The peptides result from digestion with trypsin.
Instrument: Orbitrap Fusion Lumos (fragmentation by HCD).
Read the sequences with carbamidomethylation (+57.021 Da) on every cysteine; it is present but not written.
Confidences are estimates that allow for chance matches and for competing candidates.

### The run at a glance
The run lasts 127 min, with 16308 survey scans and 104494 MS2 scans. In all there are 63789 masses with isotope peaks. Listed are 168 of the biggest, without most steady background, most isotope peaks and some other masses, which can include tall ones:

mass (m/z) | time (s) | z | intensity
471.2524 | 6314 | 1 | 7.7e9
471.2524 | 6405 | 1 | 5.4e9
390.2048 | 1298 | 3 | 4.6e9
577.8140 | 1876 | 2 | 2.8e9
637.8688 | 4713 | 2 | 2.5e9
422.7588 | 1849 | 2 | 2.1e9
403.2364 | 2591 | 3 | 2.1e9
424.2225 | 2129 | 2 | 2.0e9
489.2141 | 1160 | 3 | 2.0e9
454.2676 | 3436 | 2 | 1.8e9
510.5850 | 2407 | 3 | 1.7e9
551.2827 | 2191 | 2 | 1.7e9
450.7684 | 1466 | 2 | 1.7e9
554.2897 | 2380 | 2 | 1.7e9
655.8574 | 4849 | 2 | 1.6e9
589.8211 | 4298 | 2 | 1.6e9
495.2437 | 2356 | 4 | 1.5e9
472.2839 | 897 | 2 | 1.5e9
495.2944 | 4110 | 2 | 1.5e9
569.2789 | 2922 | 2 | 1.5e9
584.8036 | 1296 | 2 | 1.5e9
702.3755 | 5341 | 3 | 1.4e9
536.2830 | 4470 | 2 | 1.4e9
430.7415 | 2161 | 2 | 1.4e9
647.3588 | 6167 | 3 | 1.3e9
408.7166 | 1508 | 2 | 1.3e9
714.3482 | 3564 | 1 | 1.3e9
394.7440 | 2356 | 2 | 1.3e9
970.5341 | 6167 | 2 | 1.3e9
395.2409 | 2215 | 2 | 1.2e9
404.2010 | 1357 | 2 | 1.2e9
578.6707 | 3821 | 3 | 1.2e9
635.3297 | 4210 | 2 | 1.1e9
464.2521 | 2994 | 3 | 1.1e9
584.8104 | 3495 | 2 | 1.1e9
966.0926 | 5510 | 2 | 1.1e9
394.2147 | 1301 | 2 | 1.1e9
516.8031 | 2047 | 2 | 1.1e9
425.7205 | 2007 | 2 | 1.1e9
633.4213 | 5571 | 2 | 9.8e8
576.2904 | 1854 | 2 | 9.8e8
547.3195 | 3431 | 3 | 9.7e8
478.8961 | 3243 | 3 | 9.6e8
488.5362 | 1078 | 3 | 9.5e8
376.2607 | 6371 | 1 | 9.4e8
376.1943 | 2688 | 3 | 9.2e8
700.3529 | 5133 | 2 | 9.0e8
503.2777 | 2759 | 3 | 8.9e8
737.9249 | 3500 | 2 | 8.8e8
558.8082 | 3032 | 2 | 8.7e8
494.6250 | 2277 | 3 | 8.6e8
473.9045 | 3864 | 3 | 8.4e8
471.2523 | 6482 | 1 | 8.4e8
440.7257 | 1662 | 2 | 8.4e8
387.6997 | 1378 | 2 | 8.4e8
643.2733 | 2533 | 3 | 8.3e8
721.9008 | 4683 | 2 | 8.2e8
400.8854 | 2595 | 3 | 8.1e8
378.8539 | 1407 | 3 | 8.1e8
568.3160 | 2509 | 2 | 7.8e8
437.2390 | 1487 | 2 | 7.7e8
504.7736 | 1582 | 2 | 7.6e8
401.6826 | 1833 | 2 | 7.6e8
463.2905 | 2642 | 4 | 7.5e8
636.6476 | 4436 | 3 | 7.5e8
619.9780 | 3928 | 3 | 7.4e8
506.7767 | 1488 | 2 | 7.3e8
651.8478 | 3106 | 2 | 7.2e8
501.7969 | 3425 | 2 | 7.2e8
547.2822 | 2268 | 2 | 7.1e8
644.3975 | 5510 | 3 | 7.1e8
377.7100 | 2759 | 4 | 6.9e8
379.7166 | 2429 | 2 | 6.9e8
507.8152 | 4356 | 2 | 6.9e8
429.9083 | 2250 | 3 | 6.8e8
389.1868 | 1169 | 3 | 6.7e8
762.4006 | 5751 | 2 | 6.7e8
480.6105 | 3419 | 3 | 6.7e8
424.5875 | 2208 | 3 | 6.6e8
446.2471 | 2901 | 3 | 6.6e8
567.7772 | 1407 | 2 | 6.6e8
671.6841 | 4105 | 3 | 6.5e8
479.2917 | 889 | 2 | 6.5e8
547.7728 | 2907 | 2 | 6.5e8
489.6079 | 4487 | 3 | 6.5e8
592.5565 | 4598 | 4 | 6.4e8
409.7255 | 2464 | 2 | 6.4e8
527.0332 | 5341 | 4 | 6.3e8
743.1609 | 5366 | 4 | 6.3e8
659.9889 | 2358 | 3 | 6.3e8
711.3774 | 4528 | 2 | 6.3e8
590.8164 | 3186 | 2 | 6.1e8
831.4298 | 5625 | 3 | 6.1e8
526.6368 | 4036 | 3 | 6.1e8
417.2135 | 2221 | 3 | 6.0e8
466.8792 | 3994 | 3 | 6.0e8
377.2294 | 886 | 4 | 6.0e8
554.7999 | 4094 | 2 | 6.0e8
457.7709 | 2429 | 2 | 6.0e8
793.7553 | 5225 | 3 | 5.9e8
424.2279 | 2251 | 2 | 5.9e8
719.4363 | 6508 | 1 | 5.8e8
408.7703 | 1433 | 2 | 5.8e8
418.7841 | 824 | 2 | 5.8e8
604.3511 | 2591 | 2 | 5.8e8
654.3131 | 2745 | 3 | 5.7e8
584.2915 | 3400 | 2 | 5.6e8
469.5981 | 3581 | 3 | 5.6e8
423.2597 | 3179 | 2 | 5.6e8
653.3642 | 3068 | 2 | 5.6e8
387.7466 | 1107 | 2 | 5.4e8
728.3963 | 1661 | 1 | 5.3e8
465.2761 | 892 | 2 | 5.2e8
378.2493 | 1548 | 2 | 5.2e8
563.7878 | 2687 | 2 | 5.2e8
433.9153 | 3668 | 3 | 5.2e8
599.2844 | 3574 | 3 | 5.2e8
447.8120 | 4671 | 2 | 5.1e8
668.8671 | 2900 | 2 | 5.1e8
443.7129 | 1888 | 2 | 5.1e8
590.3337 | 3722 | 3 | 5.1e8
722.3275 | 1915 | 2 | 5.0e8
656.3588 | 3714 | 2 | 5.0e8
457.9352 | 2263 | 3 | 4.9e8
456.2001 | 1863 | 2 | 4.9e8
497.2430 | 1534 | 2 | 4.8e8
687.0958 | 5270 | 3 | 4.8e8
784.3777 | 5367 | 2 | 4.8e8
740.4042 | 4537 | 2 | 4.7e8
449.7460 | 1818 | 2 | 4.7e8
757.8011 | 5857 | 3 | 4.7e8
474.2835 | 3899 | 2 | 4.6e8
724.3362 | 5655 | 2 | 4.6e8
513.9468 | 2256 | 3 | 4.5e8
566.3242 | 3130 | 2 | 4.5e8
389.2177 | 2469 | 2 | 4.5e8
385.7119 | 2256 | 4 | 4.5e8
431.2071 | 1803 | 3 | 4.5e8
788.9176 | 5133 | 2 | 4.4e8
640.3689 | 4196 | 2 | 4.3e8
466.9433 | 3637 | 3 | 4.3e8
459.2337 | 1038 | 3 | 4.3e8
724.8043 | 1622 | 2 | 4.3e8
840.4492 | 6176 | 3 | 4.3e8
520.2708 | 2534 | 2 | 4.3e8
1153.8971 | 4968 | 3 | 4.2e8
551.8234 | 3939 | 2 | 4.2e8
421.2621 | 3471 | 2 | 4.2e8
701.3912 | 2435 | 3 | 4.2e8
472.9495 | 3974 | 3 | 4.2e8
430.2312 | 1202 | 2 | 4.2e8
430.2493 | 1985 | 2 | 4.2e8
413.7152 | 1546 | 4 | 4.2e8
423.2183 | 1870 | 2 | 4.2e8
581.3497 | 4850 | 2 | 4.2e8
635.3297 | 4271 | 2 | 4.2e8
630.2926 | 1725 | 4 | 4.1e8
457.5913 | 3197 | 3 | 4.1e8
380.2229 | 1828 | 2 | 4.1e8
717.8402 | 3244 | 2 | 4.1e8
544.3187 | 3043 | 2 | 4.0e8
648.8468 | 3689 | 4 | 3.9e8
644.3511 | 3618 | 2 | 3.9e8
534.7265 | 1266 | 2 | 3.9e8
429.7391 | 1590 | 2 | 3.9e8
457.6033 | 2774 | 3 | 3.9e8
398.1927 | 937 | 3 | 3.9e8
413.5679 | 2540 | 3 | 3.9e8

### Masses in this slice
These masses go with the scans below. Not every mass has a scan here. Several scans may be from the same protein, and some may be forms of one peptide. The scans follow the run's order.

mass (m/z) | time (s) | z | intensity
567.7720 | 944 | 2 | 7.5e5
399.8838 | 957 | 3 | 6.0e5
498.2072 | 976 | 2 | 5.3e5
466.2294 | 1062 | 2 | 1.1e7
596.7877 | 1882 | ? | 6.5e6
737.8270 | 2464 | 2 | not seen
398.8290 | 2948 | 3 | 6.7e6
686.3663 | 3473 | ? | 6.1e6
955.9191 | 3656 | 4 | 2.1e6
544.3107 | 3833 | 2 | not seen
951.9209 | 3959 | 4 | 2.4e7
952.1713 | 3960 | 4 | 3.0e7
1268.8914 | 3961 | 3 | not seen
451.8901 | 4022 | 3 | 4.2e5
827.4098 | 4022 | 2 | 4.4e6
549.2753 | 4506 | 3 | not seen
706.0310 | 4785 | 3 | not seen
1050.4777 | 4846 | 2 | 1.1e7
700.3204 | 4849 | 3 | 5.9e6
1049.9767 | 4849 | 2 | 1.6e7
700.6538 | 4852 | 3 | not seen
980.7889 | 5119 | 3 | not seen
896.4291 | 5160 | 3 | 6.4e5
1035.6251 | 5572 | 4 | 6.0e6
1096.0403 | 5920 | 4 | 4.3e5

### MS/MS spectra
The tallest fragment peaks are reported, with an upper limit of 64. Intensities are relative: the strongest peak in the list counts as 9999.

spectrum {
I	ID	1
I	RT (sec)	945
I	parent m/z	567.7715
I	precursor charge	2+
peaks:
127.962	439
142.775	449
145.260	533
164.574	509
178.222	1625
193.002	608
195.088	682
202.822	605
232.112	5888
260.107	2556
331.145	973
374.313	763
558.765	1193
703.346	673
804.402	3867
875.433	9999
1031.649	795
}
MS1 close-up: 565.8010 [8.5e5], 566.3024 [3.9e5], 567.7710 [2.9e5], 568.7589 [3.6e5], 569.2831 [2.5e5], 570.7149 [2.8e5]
Putative peptide: CVATNSAQQR
Match confidence: strong, 90%
Ions assigned: [(232.112, "a2"), (260.107, "b2"), (331.145, "b3"), (558.765, "parent-H2O^2"), (703.346, "y6"), (804.402, "y7"), (875.433, "y8")]

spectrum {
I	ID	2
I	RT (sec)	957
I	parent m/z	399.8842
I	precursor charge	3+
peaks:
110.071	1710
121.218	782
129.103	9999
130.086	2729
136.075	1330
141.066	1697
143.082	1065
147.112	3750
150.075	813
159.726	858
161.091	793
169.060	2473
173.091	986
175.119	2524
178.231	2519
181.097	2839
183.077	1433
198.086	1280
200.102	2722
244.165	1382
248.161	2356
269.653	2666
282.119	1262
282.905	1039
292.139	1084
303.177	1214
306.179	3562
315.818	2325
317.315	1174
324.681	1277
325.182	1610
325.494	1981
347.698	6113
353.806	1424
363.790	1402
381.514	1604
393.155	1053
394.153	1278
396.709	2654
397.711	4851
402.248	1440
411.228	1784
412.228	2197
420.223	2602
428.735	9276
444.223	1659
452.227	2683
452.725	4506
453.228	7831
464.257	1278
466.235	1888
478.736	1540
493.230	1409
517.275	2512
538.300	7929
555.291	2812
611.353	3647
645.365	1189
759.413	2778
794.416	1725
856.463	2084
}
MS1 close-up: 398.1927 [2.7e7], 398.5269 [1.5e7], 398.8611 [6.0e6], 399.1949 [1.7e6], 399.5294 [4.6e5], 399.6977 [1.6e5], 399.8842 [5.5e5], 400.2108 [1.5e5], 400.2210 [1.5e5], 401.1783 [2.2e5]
Putative peptide: AQAAPNKDVQR
Match confidence: very strong, 99%
Ions assigned: [(175.119, "y1"), (183.077, "b2-NH3"), (200.102, "b2"), (303.177, "y2"), (402.248, "y3"), (420.223, "y7-NH3^2"), (428.735, "y7^2"), (464.257, "y8^2"), (517.275, "y4"), (555.291, "y10-NH3^2"), (645.365, "y5"), (759.413, "y6"), (856.463, "y7")]

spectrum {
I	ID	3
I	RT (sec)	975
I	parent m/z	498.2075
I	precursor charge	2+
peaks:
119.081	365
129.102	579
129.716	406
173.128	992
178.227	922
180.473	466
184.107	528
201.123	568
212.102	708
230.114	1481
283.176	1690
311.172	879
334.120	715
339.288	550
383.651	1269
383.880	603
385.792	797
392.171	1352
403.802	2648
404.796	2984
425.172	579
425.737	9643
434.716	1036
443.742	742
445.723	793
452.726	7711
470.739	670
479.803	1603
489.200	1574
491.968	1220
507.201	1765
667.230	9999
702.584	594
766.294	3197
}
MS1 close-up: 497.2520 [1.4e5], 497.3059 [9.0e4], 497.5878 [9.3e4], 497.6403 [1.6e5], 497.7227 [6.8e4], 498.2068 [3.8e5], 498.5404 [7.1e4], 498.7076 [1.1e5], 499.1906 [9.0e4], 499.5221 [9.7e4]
Putative peptide: AGTVCDCGR
Match confidence: very strong, 99%
Ions assigned: [(212.102, "b3-H2O"), (230.114, "b3"), (311.172, "b4-H2O"), (334.120, "y5^2"), (383.651, "y6^2"), (392.171, "y3"), (425.172, "y7-H2O^2"), (489.200, "parent-H2O^2"), (507.201, "y4"), (667.230, "y5"), (766.294, "y6")]

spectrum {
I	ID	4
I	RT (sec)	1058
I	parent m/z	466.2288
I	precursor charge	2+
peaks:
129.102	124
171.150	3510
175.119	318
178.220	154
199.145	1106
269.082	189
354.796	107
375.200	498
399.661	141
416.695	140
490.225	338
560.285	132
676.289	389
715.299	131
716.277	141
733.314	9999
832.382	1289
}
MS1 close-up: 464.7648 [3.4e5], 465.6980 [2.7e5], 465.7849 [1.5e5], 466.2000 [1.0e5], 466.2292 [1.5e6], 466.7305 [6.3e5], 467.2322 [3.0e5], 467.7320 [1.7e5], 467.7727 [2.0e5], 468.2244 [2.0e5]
Putative peptide: VVGGEDAER
Match confidence: very strong, 99%
Ions assigned: [(171.150, "a2"), (175.119, "y1"), (199.145, "b2"), (375.200, "y3"), (416.695, "y8^2"), (490.225, "y4"), (676.289, "y6"), (715.299, "y7-H2O"), (733.314, "y7"), (832.382, "y8")]

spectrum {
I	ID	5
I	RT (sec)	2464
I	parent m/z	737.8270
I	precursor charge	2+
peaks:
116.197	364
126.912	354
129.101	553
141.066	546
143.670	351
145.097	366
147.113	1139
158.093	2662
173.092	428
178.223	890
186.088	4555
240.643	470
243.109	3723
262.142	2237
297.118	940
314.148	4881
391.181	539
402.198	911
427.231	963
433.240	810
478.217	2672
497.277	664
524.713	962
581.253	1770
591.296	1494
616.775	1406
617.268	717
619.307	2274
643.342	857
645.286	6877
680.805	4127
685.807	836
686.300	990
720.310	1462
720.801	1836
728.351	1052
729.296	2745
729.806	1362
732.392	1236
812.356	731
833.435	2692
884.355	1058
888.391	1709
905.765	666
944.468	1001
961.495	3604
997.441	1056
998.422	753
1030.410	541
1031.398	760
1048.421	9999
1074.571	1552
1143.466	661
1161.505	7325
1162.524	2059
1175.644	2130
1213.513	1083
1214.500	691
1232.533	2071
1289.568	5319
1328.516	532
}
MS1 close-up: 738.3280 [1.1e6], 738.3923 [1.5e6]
Putative peptide: NAGAICCHLSEDK
Match confidence: very strong, 99%
Ions assigned: [(129.101, "y1-H2O"), (147.113, "y1"), (158.093, "a2"), (186.088, "b2"), (243.109, "b3"), (262.142, "y2"), (297.118, "b4-NH3"), (314.148, "b4"), (391.181, "y3"), (427.231, "b5"), (478.217, "y4"), (524.713, "y8^2"), (581.253, "y9^2"), (591.296, "y5"), (616.775, "y10^2"), (645.286, "y11^2"), (680.805, "y12^2"), (728.351, "y6"), (884.355, "b8"), (888.391, "y7"), (997.441, "b9"), (1030.410, "y8-H2O"), (1031.398, "y8-NH3"), (1048.421, "y8"), (1161.505, "y9"), (1213.513, "b11"), (1232.533, "y10"), (1289.568, "y11"), (1328.516, "b12")]

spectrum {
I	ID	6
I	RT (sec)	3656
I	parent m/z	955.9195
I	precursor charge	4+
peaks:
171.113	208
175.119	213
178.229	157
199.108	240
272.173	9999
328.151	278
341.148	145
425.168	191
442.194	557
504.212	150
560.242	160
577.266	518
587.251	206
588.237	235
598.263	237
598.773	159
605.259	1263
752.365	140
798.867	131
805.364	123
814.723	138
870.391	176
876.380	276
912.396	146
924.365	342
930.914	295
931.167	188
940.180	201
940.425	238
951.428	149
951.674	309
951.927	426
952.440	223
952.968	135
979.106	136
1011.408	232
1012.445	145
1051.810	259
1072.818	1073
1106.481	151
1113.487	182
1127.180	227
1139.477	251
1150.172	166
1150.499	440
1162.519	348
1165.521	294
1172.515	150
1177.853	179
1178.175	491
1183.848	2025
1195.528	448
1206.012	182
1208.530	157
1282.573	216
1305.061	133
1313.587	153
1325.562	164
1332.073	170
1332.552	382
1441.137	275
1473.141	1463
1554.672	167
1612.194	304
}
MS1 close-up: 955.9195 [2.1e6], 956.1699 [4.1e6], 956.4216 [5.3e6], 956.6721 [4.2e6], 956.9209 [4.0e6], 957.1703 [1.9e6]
Putative peptide: TPENYPNAGLTM(ox)NYCRNPDADKSPWCYTTDPR
Match confidence: strong, 90%
Ions assigned: [(171.113, "a2"), (175.119, "y1"), (199.108, "b2"), (272.173, "y2"), (328.151, "b3"), (341.148, "internal PEN"), (425.168, "b4-NH3"), (442.194, "b4"), (504.212, "internal PENY"), (577.266, "a5"), (587.251, "b5-H2O"), (588.237, "b5-NH3"), (598.263, "y9^2"), (605.259, "b5"), (752.365, "y6"), (798.867, "y13^2"), (912.396, "y7"), (951.428, "parent-H2O^4"), (951.674, "parent-NH3^4"), (951.927, "parent-NH3^4 isotope"), (1072.818, "y27^3"), (1127.180, "y28^3"), (1139.477, "b20-H2O^2"), (1183.848, "b30^3"), (1195.528, "y9"), (1206.012, "b21^2"), (1282.573, "y10"), (1305.061, "b23-NH3^2"), (1313.587, "b23^2"), (1332.073, "y21^2")]

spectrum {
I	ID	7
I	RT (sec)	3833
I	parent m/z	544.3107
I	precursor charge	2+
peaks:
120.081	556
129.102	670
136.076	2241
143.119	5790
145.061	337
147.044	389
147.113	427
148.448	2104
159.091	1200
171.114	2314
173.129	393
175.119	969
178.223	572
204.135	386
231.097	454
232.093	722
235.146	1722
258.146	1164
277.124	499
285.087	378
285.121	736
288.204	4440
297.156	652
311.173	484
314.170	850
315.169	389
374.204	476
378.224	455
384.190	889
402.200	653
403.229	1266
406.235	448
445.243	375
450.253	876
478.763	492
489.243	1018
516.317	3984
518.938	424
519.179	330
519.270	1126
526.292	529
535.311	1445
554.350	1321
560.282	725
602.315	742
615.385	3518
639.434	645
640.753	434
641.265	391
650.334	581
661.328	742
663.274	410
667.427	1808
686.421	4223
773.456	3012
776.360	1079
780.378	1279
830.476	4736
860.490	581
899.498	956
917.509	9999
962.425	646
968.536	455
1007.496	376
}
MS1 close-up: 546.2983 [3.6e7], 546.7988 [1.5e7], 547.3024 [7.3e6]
Putative peptide: GLSGSAVLDLR
Match confidence: very strong, 99%
Ions assigned: [(143.119, "a2"), (145.061, "internal SG"), (171.114, "b2"), (175.119, "y1"), (232.093, "internal SGS"), (258.146, "b3"), (288.204, "y2"), (297.156, "b4-H2O"), (315.169, "b4"), (374.204, "a5"), (378.224, "y7-H2O^2"), (384.190, "b5-H2O"), (402.200, "b5"), (403.229, "y3"), (450.253, "y9-H2O^2"), (516.317, "y4"), (535.311, "parent-H2O^2"), (615.385, "y5"), (686.421, "y6"), (773.456, "y7"), (830.476, "y8"), (899.498, "y9-H2O"), (917.509, "y9")]

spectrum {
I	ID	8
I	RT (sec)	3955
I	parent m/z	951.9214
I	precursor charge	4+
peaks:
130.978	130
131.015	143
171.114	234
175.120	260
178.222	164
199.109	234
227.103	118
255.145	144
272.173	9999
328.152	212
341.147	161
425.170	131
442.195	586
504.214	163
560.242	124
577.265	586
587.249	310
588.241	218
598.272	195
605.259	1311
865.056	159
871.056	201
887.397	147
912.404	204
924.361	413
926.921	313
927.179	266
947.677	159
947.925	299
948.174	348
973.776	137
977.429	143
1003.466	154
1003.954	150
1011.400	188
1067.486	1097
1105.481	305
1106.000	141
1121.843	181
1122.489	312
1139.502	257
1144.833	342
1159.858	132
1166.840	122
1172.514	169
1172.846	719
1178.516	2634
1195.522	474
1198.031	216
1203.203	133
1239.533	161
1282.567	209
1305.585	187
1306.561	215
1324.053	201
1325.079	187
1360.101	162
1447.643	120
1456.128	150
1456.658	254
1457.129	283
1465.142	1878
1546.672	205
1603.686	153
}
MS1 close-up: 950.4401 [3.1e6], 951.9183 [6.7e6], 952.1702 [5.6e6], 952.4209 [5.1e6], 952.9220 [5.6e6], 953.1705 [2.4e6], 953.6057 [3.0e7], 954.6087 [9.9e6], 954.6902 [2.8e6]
Compared with scan 6, the neutral mass is about 15.99 Da lighter. The peaks in common include that scan's b4, b5, y1, y2, y7, y9, y9^2 and y10. Moved by the same mass, divided by the ion's charge: that scan's b21^2 to 1198.031, b23^2 to 1305.585, b30^3 to 1178.516, y21^2 to 1324.053, y27^3 to 1067.486.
Putative peptide: TPENYPNAGLTMNYCRNPDADKSPWCYTTDPR
Match confidence: strong, 90%
Ions assigned: [(171.114, "a2"), (175.120, "y1"), (199.109, "b2"), (227.103, "internal PE"), (255.145, "y2-NH3"), (272.173, "y2"), (328.152, "b3"), (341.147, "internal PEN"), (425.170, "b4-NH3"), (442.195, "b4"), (504.214, "internal PENY"), (577.265, "a5"), (587.249, "b5-H2O"), (588.241, "b5-NH3"), (598.272, "y9^2"), (605.259, "b5"), (887.397, "b8"), (912.404, "y7"), (947.677, "parent-NH3^4"), (947.925, "parent-NH3^4 isotope"), (948.174, "parent-NH3^4 2nd isotope"), (1067.486, "y27^3"), (1121.843, "y28^3"), (1159.858, "y29^3"), (1178.516, "b30^3"), (1195.522, "y9"), (1198.031, "b21^2"), (1282.567, "y10"), (1305.585, "b23^2"), (1324.053, "y21^2")]

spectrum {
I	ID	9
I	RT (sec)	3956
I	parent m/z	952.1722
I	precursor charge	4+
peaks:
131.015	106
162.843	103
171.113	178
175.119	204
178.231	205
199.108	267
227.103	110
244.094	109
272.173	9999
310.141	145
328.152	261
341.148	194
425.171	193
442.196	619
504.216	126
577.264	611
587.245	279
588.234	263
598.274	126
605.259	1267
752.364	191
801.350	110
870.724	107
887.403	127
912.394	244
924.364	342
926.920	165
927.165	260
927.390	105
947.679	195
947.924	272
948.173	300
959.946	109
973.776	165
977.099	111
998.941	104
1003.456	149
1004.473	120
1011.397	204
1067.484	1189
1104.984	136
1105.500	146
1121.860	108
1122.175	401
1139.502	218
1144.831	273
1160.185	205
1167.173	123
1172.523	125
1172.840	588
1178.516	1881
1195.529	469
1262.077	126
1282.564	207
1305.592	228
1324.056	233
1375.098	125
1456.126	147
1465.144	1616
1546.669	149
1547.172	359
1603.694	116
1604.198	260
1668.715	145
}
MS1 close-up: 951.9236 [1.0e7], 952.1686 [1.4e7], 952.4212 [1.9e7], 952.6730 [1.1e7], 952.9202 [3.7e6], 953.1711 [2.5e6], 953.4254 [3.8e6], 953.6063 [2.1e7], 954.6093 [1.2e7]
Putative peptide: TPENYPNAGLTMNYCRNPDADKSPWCYTTDPR as its M+1 isotope
Match confidence: strong, 90%
Ions assigned: [(171.113, "a2"), (175.119, "y1"), (199.108, "b2"), (227.103, "internal PE"), (244.094, "internal EN"), (272.173, "y2"), (310.141, "b3-H2O"), (328.152, "b3"), (341.148, "internal PEN"), (425.171, "b4-NH3"), (442.196, "b4"), (504.216, "internal PENY"), (577.264, "a5"), (587.245, "b5-H2O"), (588.234, "b5-NH3"), (598.274, "y9^2"), (605.259, "b5"), (752.364, "y6"), (801.350, "y19^3"), (870.724, "b23^3"), (887.403, "b8"), (912.394, "y7"), (927.390, "b9-NH3"), (947.679, "parent-NH3^4"), (947.924, "parent-NH3^4 isotope"), (948.173, "parent-NH3^4 2nd isotope"), (998.941, "b17^2"), (1067.484, "y27^3"), (1104.984, "b19^2"), (1178.516, "b30^3"), (1195.529, "y9"), (1262.077, "b22^2"), (1282.564, "y10"), (1305.592, "b23^2"), (1324.056, "y21^2")]

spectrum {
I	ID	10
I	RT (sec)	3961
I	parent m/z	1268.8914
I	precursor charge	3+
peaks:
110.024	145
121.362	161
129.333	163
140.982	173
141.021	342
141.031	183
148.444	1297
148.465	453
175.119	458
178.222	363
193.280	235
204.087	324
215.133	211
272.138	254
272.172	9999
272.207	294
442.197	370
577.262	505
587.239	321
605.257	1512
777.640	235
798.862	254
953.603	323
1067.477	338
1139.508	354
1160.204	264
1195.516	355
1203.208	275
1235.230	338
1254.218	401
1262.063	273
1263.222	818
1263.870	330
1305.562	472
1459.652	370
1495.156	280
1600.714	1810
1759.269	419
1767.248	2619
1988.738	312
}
The same neutral mass as scan 8, at another charge and at about the same time. The peaks in common include that scan's b4, b5, b23^2, y1, y2 and y9.
Putative peptide: TPENYPNAGLTMNYCRNPDADKSPWCYTTDPR
Match confidence: strong, 90%
Ions assigned: [(175.119, "y1"), (272.172, "y2"), (442.197, "b4"), (577.262, "a5"), (587.239, "b5-H2O"), (605.257, "b5"), (798.862, "y13^2"), (1195.516, "y9"), (1262.063, "b22^2"), (1263.222, "parent-NH3^3"), (1305.562, "b23^2"), (1459.652, "y24^2"), (1495.156, "y25^2"), (1600.714, "y27^2"), (1767.248, "b30^2")]

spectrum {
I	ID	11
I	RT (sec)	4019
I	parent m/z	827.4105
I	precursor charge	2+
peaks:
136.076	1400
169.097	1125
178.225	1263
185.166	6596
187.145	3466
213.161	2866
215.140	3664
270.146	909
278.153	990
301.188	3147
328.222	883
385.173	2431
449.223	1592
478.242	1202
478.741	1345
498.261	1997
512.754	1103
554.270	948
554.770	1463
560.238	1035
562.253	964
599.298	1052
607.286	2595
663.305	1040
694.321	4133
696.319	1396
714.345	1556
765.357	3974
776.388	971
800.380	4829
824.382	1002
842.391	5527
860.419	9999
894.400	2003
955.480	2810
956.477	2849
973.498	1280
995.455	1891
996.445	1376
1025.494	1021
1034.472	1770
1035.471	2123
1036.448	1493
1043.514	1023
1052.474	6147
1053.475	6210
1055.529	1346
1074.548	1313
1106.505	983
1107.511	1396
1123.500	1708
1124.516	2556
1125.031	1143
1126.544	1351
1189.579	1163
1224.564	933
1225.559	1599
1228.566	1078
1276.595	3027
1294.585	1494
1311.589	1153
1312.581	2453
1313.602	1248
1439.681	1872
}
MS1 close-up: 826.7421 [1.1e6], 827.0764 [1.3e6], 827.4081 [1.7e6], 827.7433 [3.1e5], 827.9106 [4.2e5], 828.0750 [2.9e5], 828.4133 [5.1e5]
Putative peptide: TLYSDTIPEDAFPGK
Match confidence: very strong, 99%
Ions assigned: [(136.076, "Y immonium"), (187.145, "a2"), (215.140, "b2"), (301.188, "y3"), (478.242, "y9-H2O^2"), (478.741, "y9-NH3^2"), (560.238, "internal PEDAF"), (562.253, "b5-H2O"), (663.305, "b6-H2O"), (776.388, "b7-H2O"), (860.419, "y8"), (955.480, "y9-H2O"), (956.477, "y9-NH3"), (973.498, "y9"), (1074.548, "y10"), (1189.579, "y11"), (1276.595, "y12"), (1439.681, "y13")]
Probable co-eluting peptide: VIPATDLSEQISTAGTEASGTGNMK (3+), giving b2 213.161, y2 278.153, y6 607.286, y7 694.321, y8 765.357, y9 894.400, y10 995.455, y11 1052.474, y12 1123.500, y14 1311.589

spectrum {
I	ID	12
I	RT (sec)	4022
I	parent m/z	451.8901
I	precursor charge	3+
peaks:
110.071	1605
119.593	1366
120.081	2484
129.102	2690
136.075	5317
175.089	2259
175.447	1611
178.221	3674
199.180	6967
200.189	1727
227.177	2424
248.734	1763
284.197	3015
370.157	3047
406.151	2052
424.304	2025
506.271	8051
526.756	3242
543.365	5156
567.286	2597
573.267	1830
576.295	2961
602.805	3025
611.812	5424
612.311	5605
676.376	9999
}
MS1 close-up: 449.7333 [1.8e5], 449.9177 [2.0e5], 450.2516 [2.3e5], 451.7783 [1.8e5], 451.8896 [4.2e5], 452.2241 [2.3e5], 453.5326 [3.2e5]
Putative peptide: MAVDAAVDGVVIR plus a calcium ion in place of two protons (+37.947 Da), site not determined
Match confidence: weak, 40%
Competing matches: something unlisted (weak, 60%)
Ions assigned: [(175.089, "a2"), (526.756, "y10^2"), (543.365, "y5"), (567.286, "y11-H2O^2"), (576.295, "y11^2"), (602.805, "y12-H2O^2"), (611.812, "y12^2"), (612.311, "y12^2 isotope")]

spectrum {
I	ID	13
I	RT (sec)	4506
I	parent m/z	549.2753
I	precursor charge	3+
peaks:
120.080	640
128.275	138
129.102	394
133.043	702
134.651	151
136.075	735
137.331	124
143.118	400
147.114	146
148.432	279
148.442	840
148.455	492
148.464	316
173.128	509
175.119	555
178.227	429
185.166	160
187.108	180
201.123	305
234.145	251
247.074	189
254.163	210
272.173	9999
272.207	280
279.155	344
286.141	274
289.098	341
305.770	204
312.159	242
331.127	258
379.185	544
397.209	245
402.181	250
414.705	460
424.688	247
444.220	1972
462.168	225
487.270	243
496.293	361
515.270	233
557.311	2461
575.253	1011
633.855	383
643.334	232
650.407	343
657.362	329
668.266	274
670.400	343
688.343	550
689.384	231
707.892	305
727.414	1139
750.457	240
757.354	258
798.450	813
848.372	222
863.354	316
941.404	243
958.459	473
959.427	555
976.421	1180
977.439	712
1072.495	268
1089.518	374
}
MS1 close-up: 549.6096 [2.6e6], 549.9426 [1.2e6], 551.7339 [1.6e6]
Putative peptide: ISENMLCAGILGDPR
Match confidence: very strong, 99%
Ions assigned: [(133.043, "C(cam) immonium"), (173.128, "a2"), (175.119, "y1"), (201.123, "b2"), (254.163, "y2-H2O"), (272.173, "y2"), (279.155, "y5^2"), (286.141, "internal LGD"), (289.098, "internal CAG"), (312.159, "b3-H2O"), (331.127, "internal SEN"), (402.181, "internal LCAG"), (444.220, "y4"), (462.168, "internal SENM"), (557.311, "y5"), (575.253, "b5"), (670.400, "y6"), (688.343, "b6"), (727.414, "y7"), (798.450, "y8"), (848.372, "b7"), (958.459, "y9"), (976.421, "b9"), (1072.495, "b10-NH3"), (1089.518, "b10")]

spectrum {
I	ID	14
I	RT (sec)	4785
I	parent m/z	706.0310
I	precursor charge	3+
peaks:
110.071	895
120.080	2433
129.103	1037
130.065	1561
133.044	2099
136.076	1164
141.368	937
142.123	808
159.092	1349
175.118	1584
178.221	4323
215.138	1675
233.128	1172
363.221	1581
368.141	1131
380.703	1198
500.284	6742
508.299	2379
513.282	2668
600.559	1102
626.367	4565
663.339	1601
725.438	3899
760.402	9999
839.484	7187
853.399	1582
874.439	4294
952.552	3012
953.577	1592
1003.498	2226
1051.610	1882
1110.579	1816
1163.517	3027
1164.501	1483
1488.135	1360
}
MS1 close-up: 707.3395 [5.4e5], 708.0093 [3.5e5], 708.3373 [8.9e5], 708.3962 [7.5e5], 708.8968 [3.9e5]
Putative peptide: HLYVLVNLCENPYPIDR as its M+1 isotope
Match confidence: very strong, 99%
Ions assigned: [(110.071, "H immonium"), (133.044, "C(cam) immonium"), (136.076, "Y immonium"), (175.118, "y1"), (363.221, "b6^2"), (380.703, "y6^2"), (500.284, "y4"), (513.282, "b4"), (626.367, "b5"), (663.339, "y5"), (725.438, "b6"), (760.402, "y6"), (839.484, "b7"), (874.439, "y7"), (952.552, "b8"), (1003.498, "y8"), (1163.517, "y9")]

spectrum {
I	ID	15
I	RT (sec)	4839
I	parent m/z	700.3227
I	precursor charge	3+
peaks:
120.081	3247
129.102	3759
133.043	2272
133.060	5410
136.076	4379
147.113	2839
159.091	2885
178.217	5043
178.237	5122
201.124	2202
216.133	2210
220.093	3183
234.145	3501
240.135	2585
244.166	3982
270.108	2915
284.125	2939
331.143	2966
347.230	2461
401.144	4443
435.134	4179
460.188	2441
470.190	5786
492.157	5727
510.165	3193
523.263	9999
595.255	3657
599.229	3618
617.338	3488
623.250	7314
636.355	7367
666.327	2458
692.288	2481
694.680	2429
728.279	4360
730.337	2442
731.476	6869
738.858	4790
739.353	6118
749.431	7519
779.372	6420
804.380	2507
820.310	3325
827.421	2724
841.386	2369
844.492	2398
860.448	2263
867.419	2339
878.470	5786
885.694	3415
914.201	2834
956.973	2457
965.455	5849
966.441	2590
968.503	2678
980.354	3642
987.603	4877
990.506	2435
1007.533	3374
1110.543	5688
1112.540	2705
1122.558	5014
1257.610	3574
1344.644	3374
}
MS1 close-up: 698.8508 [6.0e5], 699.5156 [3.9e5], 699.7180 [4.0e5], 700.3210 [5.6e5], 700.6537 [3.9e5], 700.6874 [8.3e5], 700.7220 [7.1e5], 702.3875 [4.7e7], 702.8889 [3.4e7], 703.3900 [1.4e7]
Putative peptide: EYCGIPGEADEELLRFSN
Match confidence: very strong, 99%
Ions assigned: [(120.081, "F immonium"), (133.043, "C(cam) immonium"), (133.060, "y1"), (136.076, "Y immonium"), (220.093, "y2"), (284.125, "internal PGE"), (331.143, "internal CGI"), (435.134, "b3-H2O"), (470.190, "internal PGEAD"), (492.157, "b4-H2O"), (510.165, "b4"), (523.263, "y4"), (595.255, "a5"), (599.229, "internal PGEADE"), (623.250, "b5"), (636.355, "y5"), (730.337, "y13-NH3^2"), (738.858, "y13^2"), (749.431, "y6"), (860.448, "y7-H2O"), (878.470, "y7"), (990.506, "y8-NH3"), (1007.533, "y8"), (1122.558, "y9")]

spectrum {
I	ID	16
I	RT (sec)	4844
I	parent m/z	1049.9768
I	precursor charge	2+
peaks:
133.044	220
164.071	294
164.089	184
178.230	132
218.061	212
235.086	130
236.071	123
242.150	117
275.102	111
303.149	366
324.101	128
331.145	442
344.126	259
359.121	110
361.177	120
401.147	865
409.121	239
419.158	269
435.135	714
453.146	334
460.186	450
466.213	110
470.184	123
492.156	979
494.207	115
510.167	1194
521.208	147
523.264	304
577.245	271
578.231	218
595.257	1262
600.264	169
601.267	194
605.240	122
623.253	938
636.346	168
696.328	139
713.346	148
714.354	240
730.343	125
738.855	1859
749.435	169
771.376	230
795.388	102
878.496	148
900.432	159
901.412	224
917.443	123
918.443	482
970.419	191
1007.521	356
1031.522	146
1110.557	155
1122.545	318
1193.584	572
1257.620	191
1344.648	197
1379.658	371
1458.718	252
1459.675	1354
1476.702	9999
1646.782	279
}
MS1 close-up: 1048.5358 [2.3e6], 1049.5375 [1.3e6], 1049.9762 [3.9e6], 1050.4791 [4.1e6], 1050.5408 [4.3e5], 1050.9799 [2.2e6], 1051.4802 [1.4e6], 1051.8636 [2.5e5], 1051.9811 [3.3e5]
The same neutral mass as scan 15, in a different charge state and at about the same time. Shared peaks include that scan's b4, b5, y4, y5, y6, y8, y9 and y13^2.
Putative peptide: EYCGIPGEADEELLRFSN
Match confidence: very strong, 99%
Ions assigned: [(133.044, "C(cam) immonium"), (218.061, "internal CG"), (275.102, "b2-H2O"), (324.101, "internal YC"), (331.145, "internal CGI"), (435.135, "b3-H2O"), (453.146, "b3"), (492.156, "b4-H2O"), (494.207, "internal YCGI"), (510.167, "b4"), (523.264, "y4"), (595.257, "a5"), (605.240, "b5-H2O"), (623.253, "b5"), (636.346, "y5"), (730.343, "y13-NH3^2"), (738.855, "y13^2"), (749.435, "y6"), (1007.521, "y8"), (1122.545, "y9"), (1193.584, "y10"), (1379.658, "y12"), (1459.675, "y13-NH3"), (1476.702, "y13")]

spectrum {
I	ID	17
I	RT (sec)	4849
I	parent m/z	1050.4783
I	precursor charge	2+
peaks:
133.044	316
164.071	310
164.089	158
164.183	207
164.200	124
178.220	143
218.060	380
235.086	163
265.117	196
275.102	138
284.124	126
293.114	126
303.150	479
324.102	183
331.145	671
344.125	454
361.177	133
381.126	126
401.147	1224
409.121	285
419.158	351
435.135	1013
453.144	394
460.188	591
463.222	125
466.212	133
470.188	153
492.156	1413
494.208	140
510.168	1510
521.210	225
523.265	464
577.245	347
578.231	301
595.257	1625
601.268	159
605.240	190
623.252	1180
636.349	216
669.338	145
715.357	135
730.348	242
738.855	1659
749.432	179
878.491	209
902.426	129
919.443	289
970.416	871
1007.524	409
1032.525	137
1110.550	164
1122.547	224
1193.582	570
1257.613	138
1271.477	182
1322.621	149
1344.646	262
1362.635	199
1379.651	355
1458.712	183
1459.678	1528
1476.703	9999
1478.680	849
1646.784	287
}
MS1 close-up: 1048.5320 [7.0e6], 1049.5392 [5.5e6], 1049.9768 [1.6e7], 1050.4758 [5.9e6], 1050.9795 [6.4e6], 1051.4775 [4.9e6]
Putative peptide: EYCGIPGEADEELLRFSN as its M+1 isotope
Match confidence: very strong, 99%
Ions assigned: [(133.044, "C(cam) immonium"), (218.060, "internal CG"), (265.117, "a2"), (275.102, "b2-H2O"), (284.124, "internal PGE"), (293.114, "b2"), (324.102, "internal YC"), (331.145, "internal CGI"), (381.126, "internal YCG"), (435.135, "b3-H2O"), (453.144, "b3"), (470.188, "internal PGEAD"), (492.156, "b4-H2O"), (494.208, "internal YCGI"), (510.168, "b4"), (523.265, "y4"), (595.257, "a5"), (605.240, "b5-H2O"), (623.252, "b5"), (636.349, "y5"), (730.348, "y13-NH3^2"), (738.855, "y13^2"), (749.432, "y6"), (1007.524, "y8"), (1122.547, "y9"), (1193.582, "y10"), (1322.621, "y11"), (1362.635, "y12-NH3"), (1379.651, "y12"), (1459.678, "y13-NH3"), (1476.703, "y13")]

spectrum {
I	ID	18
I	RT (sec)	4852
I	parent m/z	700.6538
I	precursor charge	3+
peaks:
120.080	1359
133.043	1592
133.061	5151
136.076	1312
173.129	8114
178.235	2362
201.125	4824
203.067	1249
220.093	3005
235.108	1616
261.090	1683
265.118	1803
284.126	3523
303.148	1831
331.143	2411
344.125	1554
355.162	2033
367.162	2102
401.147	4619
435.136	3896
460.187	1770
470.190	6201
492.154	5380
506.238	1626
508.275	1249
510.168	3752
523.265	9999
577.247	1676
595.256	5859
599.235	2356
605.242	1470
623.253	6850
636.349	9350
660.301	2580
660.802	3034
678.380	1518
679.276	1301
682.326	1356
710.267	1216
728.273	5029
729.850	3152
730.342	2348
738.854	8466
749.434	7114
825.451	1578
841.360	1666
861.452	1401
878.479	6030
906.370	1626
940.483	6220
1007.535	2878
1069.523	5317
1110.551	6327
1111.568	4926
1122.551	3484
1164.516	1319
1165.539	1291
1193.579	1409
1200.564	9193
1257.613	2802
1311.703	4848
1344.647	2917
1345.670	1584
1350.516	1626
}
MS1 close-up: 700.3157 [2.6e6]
Putative peptide: EYCGIPGEADEELLRFSN as its M+1 isotope
Match confidence: very strong, 99%
Ions assigned: [(120.080, "F immonium"), (133.043, "C(cam) immonium"), (133.061, "y1"), (136.076, "Y immonium"), (203.067, "y2-NH3"), (220.093, "y2"), (235.108, "internal FS"), (265.118, "a2"), (284.126, "internal PGE"), (331.143, "internal CGI"), (355.162, "internal PGEA"), (367.162, "y3"), (435.136, "b3-H2O"), (470.190, "internal PGEAD"), (492.154, "b4-H2O"), (506.238, "y4-NH3"), (510.168, "b4"), (523.265, "y4"), (595.256, "a5"), (599.235, "internal PGEADE"), (605.242, "b5-H2O"), (623.253, "b5"), (636.349, "y5"), (729.850, "y13-H2O^2"), (730.342, "y13-NH3^2"), (738.854, "y13^2"), (749.434, "y6"), (861.452, "y7-NH3"), (878.479, "y7"), (906.370, "b8"), (1122.551, "y9"), (1193.579, "y10"), (1350.516, "b12")]

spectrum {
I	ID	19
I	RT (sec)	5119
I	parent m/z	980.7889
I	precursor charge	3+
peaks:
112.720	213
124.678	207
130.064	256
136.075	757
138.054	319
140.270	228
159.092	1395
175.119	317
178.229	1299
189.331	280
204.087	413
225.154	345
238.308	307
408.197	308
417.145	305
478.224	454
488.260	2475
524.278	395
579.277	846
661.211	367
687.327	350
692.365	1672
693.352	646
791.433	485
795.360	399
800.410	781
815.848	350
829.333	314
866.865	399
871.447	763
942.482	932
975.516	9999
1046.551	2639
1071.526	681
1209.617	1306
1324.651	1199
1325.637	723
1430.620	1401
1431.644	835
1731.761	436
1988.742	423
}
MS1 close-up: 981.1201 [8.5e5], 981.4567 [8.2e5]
Putative peptide: TWVHYIAAEEDDWDYAPSVLTTSDR
Match confidence: very strong, 99%
Ions assigned: [(136.075, "Y immonium"), (159.092, "W immonium"), (175.119, "y1"), (417.145, "internal DDW"), (478.224, "y4"), (488.260, "y9^2"), (579.277, "y5"), (687.327, "b5"), (692.365, "y6"), (791.433, "y7"), (800.410, "b6"), (871.447, "b7"), (942.482, "b8"), (975.516, "y9"), (1046.551, "y10"), (1071.526, "b9"), (1209.617, "y11"), (1324.651, "y12"), (1430.620, "b12"), (1731.761, "b14")]

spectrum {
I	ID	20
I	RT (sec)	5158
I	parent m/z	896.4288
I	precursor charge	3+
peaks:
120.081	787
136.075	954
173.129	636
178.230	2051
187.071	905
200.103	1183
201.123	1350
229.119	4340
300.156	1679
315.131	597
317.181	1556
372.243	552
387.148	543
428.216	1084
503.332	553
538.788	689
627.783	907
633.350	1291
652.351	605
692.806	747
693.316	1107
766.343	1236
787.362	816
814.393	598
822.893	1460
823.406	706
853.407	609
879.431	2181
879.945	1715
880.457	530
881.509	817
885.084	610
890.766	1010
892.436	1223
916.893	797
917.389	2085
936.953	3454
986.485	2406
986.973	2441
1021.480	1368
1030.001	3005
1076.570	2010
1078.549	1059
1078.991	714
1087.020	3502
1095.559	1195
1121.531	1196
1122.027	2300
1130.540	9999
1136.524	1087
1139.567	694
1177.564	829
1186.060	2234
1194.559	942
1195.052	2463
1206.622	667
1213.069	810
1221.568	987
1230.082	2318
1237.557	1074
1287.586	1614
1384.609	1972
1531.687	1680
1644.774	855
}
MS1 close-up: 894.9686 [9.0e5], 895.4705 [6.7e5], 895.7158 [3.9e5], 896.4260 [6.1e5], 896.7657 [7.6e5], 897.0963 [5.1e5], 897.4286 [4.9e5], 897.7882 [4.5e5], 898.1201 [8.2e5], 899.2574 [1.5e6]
Putative peptide: IDAQSNSVDLLFFTDESGDSRGWK
Match confidence: very strong, 99%
Ions assigned: [(120.081, "F immonium"), (187.071, "internal DA"), (200.103, "internal AQ"), (201.123, "a2"), (229.119, "b2"), (300.156, "b3"), (315.131, "internal DAQ"), (317.181, "y5^2"), (428.216, "b4"), (633.350, "y5"), (692.806, "y12^2"), (766.343, "y13^2"), (814.393, "y14-NH3^2"), (822.893, "y14^2"), (879.431, "y15^2"), (890.766, "parent-NH3^3"), (892.436, "y8"), (936.953, "y16^2"), (986.485, "y17^2"), (1021.480, "y9"), (1030.001, "y18^2"), (1087.020, "y19^2"), (1121.531, "y20-H2O^2"), (1122.027, "y20-NH3^2"), (1130.540, "y20^2"), (1136.524, "y10"), (1139.567, "b11-NH3"), (1186.060, "y21-NH3^2"), (1194.559, "y21^2"), (1195.052, "y21^2 isotope"), (1221.568, "y22-NH3^2"), (1230.082, "y22^2"), (1237.557, "y11"), (1287.586, "y23^2"), (1384.609, "y12"), (1531.687, "y13"), (1644.774, "y14")]

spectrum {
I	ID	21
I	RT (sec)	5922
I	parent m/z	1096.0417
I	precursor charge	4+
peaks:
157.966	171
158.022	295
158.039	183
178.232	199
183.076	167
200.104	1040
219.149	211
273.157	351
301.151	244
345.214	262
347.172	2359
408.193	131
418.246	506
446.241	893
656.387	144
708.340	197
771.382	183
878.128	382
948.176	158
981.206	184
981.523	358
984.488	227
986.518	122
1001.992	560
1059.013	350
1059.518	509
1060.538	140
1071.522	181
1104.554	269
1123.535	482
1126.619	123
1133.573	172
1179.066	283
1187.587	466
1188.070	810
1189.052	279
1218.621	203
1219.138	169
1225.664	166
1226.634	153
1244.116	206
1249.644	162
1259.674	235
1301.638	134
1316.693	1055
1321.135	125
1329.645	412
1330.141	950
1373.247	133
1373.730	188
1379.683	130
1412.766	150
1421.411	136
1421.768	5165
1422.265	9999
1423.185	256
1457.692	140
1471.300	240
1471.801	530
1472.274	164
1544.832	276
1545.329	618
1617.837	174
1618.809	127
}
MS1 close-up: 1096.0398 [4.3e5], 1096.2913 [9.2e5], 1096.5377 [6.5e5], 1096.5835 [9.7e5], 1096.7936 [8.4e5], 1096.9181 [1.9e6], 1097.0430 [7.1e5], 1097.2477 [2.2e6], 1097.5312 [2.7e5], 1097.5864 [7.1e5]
Putative peptide: GSGVPYFYLSPLQQSVGNLQENPYATLTMSLAETNFCRK
Match confidence: strong, 90%
Ions assigned: [(273.157, "a4"), (301.151, "b4"), (708.340, "b7"), (984.488, "b9"), (1001.992, "y17^2"), (1059.013, "y18^2"), (1059.518, "y18^2 isotope"), (1071.522, "b10"), (1123.535, "y19^2"), (1179.066, "y20-NH3^2"), (1244.116, "y21^2"), (1321.135, "y23-NH3^2"), (1329.645, "y23^2"), (1330.141, "y23^2 isotope"), (1457.692, "y12")]
Probable co-eluting peptide: AQFVPLPVSVSVEFAVAATDCIAKEVVDPTK (3+), giving b2 200.104, y3 345.214, b3 347.172, b4 446.241, y11 1259.674

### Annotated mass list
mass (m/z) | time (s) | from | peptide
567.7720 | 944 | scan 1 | CVATNSAQQR
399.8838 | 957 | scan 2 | AQAAPNKDVQR
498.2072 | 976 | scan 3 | AGTVCDCGR
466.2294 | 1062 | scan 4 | VVGGEDAER
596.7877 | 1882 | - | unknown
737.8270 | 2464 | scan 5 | NAGAICCHLSEDK
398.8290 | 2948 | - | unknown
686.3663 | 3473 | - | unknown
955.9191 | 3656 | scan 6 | TPENYPNAGLTM(ox)NYCRNPDADKSPWCYTTDPR
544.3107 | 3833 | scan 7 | GLSGSAVLDLR
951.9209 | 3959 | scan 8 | TPENYPNAGLTMNYCRNPDADKSPWCYTTDPR
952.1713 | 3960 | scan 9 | TPENYPNAGLTMNYCRNPDADKSPWCYTTDPR as its M+1 isotope
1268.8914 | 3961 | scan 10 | TPENYPNAGLTMNYCRNPDADKSPWCYTTDPR
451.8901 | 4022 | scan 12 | MAVDAAVDGVVIR with a calcium ion in place of two protons (+37.947 Da); the site is not settled (only a guess)
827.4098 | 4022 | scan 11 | TLYSDTIPEDAFPGK
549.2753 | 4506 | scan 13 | ISENMLCAGILGDPR
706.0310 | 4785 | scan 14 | HLYVLVNLCENPYPIDR as its M+1 isotope
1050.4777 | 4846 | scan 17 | EYCGIPGEADEELLRFSN as its M+1 isotope
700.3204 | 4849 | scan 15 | EYCGIPGEADEELLRFSN
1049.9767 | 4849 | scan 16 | EYCGIPGEADEELLRFSN
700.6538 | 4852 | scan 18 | EYCGIPGEADEELLRFSN as its M+1 isotope
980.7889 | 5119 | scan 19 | TWVHYIAAEEDDWDYAPSVLTTSDR
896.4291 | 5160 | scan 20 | IDAQSNSVDLLFFTDESGDSRGWK
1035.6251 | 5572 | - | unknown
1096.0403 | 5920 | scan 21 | GSGVPYFYLSPLQQSVGNLQENPYATLTMSLAETNFCRK